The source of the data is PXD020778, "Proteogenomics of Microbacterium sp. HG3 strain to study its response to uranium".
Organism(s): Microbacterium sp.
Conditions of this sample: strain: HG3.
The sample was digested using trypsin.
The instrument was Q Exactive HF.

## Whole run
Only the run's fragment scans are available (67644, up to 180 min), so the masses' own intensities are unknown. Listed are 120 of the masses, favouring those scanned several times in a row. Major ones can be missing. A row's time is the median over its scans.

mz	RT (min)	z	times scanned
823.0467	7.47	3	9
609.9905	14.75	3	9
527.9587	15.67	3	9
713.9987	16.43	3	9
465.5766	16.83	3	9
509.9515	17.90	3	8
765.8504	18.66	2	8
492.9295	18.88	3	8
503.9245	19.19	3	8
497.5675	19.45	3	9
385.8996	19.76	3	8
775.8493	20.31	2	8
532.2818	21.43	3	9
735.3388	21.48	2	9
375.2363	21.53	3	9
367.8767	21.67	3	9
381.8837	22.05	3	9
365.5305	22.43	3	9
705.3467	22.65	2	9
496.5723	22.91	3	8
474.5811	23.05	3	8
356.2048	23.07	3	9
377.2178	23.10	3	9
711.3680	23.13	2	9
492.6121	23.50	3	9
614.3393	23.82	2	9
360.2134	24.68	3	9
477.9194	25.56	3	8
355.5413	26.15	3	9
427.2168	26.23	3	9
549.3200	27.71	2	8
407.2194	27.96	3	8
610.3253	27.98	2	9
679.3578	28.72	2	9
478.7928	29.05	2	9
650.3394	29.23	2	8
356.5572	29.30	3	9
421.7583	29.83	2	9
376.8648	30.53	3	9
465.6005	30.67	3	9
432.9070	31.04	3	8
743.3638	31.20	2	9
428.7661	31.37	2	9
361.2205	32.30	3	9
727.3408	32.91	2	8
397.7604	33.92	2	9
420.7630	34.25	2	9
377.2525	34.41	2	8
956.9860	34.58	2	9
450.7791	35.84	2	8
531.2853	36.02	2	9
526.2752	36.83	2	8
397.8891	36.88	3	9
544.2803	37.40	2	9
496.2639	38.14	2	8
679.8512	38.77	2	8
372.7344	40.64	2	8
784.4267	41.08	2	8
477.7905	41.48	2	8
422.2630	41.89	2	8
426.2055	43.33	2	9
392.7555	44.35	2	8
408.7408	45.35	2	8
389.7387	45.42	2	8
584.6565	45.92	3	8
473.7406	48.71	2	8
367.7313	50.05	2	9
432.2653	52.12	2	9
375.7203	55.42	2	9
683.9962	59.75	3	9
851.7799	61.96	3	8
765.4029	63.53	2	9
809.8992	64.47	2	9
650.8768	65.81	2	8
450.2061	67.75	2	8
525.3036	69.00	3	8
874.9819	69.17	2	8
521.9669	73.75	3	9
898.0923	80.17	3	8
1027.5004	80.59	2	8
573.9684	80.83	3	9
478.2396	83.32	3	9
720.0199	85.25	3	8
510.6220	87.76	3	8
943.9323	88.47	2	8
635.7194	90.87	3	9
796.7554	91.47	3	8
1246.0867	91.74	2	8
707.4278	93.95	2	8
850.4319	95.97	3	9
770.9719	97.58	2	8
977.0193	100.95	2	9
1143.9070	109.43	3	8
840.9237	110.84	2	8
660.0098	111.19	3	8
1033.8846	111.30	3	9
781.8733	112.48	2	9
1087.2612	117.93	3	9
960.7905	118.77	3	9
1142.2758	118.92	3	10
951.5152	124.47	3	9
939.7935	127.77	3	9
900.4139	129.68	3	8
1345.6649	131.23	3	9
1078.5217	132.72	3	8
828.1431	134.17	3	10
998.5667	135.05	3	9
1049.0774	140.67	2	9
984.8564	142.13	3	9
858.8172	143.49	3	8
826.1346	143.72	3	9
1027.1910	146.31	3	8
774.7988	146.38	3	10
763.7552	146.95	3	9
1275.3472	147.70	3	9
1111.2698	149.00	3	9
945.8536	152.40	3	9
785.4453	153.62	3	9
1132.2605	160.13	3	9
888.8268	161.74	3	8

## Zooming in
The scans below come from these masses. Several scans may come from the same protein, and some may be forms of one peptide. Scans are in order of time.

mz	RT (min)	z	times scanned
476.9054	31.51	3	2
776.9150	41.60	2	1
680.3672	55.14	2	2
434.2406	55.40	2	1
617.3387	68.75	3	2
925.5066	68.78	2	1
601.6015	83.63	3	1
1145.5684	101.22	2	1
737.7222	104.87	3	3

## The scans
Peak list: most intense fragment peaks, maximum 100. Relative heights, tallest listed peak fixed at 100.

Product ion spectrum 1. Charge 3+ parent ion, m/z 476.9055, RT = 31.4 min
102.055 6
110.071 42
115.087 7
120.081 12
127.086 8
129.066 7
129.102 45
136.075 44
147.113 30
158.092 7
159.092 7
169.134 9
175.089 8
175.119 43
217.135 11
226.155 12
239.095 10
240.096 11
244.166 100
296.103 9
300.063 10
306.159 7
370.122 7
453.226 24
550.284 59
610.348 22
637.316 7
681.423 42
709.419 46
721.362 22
Match: AALHAGAEASPFMR (prob. 90%)
Explained peaks: 175.119 y1; 306.159 y2; 453.226 y3; 550.284 y4; 637.316 y5; 721.362 b8; 158.092 y1-NH3; 115.087 a2; 102.055 E immonium; 110.071 H immonium; 120.081 F immonium

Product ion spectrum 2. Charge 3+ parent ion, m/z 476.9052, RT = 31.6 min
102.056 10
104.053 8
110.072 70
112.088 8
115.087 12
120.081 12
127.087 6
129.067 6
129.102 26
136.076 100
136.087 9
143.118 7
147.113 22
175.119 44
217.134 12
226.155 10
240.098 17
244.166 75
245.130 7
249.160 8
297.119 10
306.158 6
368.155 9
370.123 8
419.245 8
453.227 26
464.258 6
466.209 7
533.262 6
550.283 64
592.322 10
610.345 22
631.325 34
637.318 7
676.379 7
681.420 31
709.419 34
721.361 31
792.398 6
The same precursor as scan 1 and at about the same time. The peaks in common include that scan's b8, y1, y2, y3, y4 and y5.
Match: AALHAGAEASPFMR (prob. 99%)
Explained peaks: 175.119 y1; 306.158 y2; 453.227 y3; 550.283 y4; 637.318 y5; 464.258 b5; 592.322 b7; 721.361 b8; 792.398 b9; 533.262 y4-NH3; 115.087 a2; 102.056 E immonium; 104.053 M immonium; 110.072 H immonium; 112.088 R-NH3 immonium; 120.081 F immonium

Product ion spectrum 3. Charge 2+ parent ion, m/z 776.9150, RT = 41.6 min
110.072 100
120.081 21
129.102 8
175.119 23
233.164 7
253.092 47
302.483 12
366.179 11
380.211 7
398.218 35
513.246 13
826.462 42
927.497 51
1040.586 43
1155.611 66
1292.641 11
Match: FLHDLTGSGHSLLR (prob. 90%)
Explained peaks: 175.119 y1; 826.462 y8; 927.497 y9; 1040.586 y10; 1155.611 y11; 398.218 b3; 513.246 b4; 380.211 b3-H2O; 233.164 a2; 253.092 HD internal; 366.179 LHD internal; 110.072 H immonium; 120.081 F immonium

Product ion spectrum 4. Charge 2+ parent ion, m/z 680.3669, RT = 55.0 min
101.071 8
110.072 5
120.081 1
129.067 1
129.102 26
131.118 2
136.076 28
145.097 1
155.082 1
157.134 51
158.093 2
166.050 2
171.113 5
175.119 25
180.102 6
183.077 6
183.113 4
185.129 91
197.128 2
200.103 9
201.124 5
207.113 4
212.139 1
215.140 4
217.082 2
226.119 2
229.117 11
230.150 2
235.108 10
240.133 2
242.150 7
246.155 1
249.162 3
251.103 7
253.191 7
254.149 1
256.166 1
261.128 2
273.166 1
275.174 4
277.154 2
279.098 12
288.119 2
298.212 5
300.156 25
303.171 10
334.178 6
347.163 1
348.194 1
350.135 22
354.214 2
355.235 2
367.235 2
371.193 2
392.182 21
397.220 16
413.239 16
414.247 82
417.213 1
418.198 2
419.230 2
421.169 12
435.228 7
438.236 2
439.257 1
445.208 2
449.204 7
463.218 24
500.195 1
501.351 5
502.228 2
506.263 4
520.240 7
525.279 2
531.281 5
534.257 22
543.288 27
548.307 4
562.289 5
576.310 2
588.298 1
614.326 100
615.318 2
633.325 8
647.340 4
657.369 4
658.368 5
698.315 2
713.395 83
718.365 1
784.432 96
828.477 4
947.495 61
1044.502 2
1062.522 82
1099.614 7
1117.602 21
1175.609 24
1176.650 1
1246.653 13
Match: IAIDYAVAEPAAR (prob. 99%)
Explained peaks: 175.119 y1; 246.155 y2; 414.247 y4; 543.288 y5; 614.326 y6; 713.395 y7; 784.432 y8; 947.495 y9; 1062.522 y10; 1175.609 y11; 1246.653 y12; 185.129 b2; 298.212 b3; 413.239 b4; 576.310 b5; 647.340 b6; 158.093 y1-NH3; 397.220 y4-NH3; 525.279 y5-H2O; 348.194 y7-H2O²⁺; 1044.502 y10-H2O; 615.318 y12-NH3²⁺; 157.134 a2; 548.307 a5; 171.113 AV internal; 201.124 ID-CO internal; 207.113 YA-CO internal; 229.117 ID internal; 235.108 YA internal; 240.133 PAA internal; 242.150 AVA internal; 251.103 DY-CO internal; 279.098 DY internal; 300.156 AID internal; 334.178 YAV internal; 350.135 DYA internal; 371.193 AVAE internal; 392.182 IDY internal; 449.204 DYAV internal; 463.218 AIDY internal; 136.076 Y immonium

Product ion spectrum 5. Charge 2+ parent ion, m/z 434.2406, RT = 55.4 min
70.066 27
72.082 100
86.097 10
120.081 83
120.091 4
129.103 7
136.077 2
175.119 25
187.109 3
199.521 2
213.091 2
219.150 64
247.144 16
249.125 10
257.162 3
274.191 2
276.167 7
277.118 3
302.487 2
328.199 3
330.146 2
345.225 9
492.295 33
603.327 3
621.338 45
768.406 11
Match: VFEFAVR (prob. 99%)
Explained peaks: 175.119 y1; 274.191 y2; 345.225 y3; 492.295 y4; 621.338 y5; 768.406 y6; 247.144 b2; 257.162 y2-NH3; 328.199 y3-NH3; 603.327 y5-H2O; 219.150 a2; 249.125 FE-CO internal; 277.118 FE internal; 72.082 V immonium; 120.081 F immonium

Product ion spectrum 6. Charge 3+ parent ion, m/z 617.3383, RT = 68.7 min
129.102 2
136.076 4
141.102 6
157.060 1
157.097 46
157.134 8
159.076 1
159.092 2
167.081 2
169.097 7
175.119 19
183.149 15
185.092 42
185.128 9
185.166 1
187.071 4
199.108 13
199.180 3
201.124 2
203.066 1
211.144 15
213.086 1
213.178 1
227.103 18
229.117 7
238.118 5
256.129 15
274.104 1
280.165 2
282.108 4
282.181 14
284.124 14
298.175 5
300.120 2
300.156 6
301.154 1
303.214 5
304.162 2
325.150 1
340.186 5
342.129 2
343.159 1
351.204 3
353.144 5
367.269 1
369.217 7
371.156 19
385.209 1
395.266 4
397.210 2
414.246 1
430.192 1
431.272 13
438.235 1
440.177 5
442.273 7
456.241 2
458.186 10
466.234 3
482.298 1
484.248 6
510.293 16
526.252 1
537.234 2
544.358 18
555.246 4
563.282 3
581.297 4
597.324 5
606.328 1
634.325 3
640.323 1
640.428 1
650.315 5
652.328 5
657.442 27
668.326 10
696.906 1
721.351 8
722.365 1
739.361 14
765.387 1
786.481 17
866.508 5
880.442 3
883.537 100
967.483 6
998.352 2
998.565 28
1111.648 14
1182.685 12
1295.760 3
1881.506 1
Match: SPADSPLALDPELLQKR (prob. 95%)
Explained peaks: 175.119 y1; 303.214 y2; 431.272 y3; 544.358 y4; 657.442 y5; 786.481 y6; 883.537 y7; 442.273 y7²⁺; 998.565 y8; 1111.648 y9; 1182.685 y10; 1295.760 y11; 185.092 b2; 256.129 b3; 371.156 b4; 458.186 b5; 555.246 b6; 668.326 b7; 739.361 b8; 967.483 b10; 414.246 y3-NH3; 866.508 y7-NH3; 167.081 b2-H2O; 238.118 b3-H2O; 353.144 b4-H2O; 440.177 b5-H2O; 537.234 b6-H2O; 650.315 b7-H2O; 721.351 b8-H2O; 157.097 a2; 343.159 a4; 430.192 a5; 141.102 PA-CO internal; 157.134 LA-CO internal; 159.076 AD-CO internal; 169.097 PA internal; 183.149 PL-CO internal; 185.128 LA internal; 187.071 AD internal; 199.108 PE-CO internal; 201.124 LD-CO internal; 203.066 DS internal; 211.144 PL internal; 213.086 DP internal; 227.103 PE internal; 229.117 LD internal; 274.104 ADS internal; 280.165 SPL-H2O internal; 282.108 DSP-H2O internal; 282.181 PLA internal; 284.124 PAD internal; 298.175 SPL internal; 300.120 DSP internal; 300.156 ALD internal; 340.186 PEL internal; 342.129 DPE internal; 369.217 SPLA internal; 395.266 PLAL internal; 397.210 ALDP internal; 510.293 PLALD internal; 581.297 PADSPL internal

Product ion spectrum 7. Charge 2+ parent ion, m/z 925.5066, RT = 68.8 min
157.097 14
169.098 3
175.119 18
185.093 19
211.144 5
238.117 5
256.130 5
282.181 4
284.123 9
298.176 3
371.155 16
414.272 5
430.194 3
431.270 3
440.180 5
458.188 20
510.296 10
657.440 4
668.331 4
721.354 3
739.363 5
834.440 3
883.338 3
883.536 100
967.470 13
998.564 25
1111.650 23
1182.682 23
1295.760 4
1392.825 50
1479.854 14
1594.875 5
The same neutral mass as scan 6, in a different charge state and at about the same time. Shared peaks include that scan's y1, y3, y5, y7, y8, y9, y10 and y11.
Match: SPADSPLALDPELLQKR (prob. 99%)
Explained peaks: 175.119 y1; 431.270 y3; 657.440 y5; 883.536 y7; 998.564 y8; 1111.650 y9; 1182.682 y10; 1295.760 y11; 1392.825 y12; 1479.854 y13; 1594.875 y14; 185.093 b2; 256.130 b3; 371.155 b4; 458.188 b5; 668.331 b7; 739.363 b8; 967.470 b10; 238.117 b3-H2O; 440.180 b5-H2O; 721.354 b8-H2O; 834.440 b9-H2O; 157.097 a2; 430.194 a5; 169.098 PA internal; 211.144 PL internal; 282.181 PLA internal; 284.123 PAD internal; 298.176 SPL internal; 510.296 PLALD internal

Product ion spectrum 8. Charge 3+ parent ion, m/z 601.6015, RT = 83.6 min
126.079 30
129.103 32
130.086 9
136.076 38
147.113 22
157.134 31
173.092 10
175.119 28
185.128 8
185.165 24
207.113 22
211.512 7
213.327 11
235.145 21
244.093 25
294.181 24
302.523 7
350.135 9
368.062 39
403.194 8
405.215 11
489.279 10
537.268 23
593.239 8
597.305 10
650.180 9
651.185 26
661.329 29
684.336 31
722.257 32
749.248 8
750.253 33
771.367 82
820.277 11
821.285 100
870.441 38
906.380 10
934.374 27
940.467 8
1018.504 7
Match: AQNPDAVAIVSFDQFK, carrying an iron(III) ion in place of three protons (+52.911 Da) at an undetermined site (prob. 90%)
Explained peaks: 147.113 y1; 294.181 y2; 537.268 y4; 684.336 y5; 771.367 y6; 870.441 y7; 650.180 b6; 749.248 b7; 820.277 b8; 129.103 y1-H2O; 130.086 y1-NH3; 405.215 y3-NH3; 350.135 SFD internal

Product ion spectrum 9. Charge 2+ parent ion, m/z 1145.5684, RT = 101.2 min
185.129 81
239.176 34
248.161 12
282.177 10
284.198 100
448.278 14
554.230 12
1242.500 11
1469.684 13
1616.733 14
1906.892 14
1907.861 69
Match: LAVVPGHFDWDDVGDFASLTK as its M+1 isotope (prob. 90%)
Explained peaks: 248.161 y2; 448.278 y4; 185.129 b2; 284.198 b3

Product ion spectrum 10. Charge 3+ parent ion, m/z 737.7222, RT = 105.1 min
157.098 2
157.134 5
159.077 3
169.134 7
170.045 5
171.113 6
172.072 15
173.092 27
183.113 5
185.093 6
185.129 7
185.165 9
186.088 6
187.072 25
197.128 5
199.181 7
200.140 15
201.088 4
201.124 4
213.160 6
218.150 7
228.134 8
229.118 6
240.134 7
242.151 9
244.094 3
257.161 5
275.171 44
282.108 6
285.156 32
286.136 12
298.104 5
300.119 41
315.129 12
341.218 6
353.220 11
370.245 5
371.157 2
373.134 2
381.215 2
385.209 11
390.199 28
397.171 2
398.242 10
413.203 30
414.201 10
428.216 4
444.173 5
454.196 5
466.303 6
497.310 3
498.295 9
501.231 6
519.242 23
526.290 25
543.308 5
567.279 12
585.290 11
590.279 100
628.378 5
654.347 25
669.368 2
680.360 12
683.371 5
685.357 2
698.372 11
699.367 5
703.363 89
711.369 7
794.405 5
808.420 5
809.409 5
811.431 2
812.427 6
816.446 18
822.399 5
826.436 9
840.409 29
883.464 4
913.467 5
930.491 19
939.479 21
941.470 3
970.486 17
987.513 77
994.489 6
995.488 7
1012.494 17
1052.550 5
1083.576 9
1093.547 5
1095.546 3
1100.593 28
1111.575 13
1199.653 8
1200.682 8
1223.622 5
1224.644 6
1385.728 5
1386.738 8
Match: TAPSDLLQGEVLGNLIAEDGAK (prob. 99%)
Explained peaks: 218.150 y2; 275.171 y3; 390.199 y4; 519.242 y5; 590.279 y6; 703.363 y7; 816.446 y8; 930.491 y9; 987.513 y10; 1100.593 y11; 1385.728 y14; 173.092 b2; 585.290 b6; 698.372 b7; 826.436 b8; 1012.494 b10; 1224.644 b12; 200.140 y2-H2O; 201.124 y2-NH3; 257.161 y3-H2O; 501.231 y5-H2O; 685.357 y7-H2O; 913.467 y9-NH3; 970.486 y10-NH3; 1083.576 y11-NH3; 454.196 b5-H2O; 567.279 b6-H2O; 680.360 b7-H2O; 808.420 b8-H2O; 809.409 b8-NH3; 994.489 b10-H2O; 1093.547 b11-H2O; 242.151 a3; 157.098 PS-CO internal; 157.134 IA-CO internal; 159.077 GE-CO internal; 171.113 LG internal; 172.072 GN internal; 185.093 PS internal; 185.129 IA internal; 185.165 VL-CO internal; 186.088 QG internal; 187.072 GE internal; 201.088 AE internal; 213.160 VL internal; 228.134 NL internal; 229.118 DL internal; 244.094 DGA internal; 282.108 PSD-H2O internal; 285.156 LGN internal; 300.119 PSD internal; 315.129 QGE internal; 341.218 NLI internal; 371.157 APSD internal; 373.134 AEDG internal; 398.242 LGNL internal; 413.203 PSDL internal; 414.201 QGEV internal; 428.216 LQGE internal; 526.290 PSDLL internal; 654.347 PSDLLQ internal; 995.488 b10-H2O 13C; 1386.738 y14 13C

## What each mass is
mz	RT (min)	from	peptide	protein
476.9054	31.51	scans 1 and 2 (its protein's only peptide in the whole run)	AALHAGAEASPFMR	NagC family transcriptional regulator (A0A4Y4B3T0) (rests on one peptide)
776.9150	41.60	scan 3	FLHDLTGSGHSLLR	Sugar phosphate nucleotidyltransferase (A0ACD4B9V6)
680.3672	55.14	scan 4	IAIDYAVAEPAAR	Sugar phosphate nucleotidyltransferase (A0ACD4B9V6)
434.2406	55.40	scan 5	VFEFAVR	Sugar phosphate nucleotidyltransferase (A0ACD4B9V6)
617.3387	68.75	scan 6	SPADSPLALDPELLQKR	-
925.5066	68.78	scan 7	SPADSPLALDPELLQKR	-
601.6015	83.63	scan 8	AQNPDAVAIVSFDQFK, carrying an iron(III) ion in place of three protons (+52.911 Da) at an undetermined site	ABC transporter substrate-binding protein (A0AAJ5VCV5)
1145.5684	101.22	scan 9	LAVVPGHFDWDDVGDFASLTK as its M+1 isotope	Sugar phosphate nucleotidyltransferase (A0ACD4B9V6)
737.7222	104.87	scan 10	TAPSDLLQGEVLGNLIAEDGAK	ABC transporter substrate-binding protein (A0AAJ5VCV5)

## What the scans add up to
- Scans 3, 4, 5 and 9: 4 peptides of Sugar phosphate nucleotidyltransferase (NMQ05_06225, A0ACD4B9V6, Microbacterium maritypicum). These scans cover residues 32-45, 127-133, 255-267 and 271-291 of its 371 residues.
- Scans 8 and 10: 2 peptides of ABC transporter substrate-binding protein (PWF71_04510, A0AAJ5VCV5, Microbacterium maritypicum). These scans cover residues 163-184 and 236-251 of its 418 residues.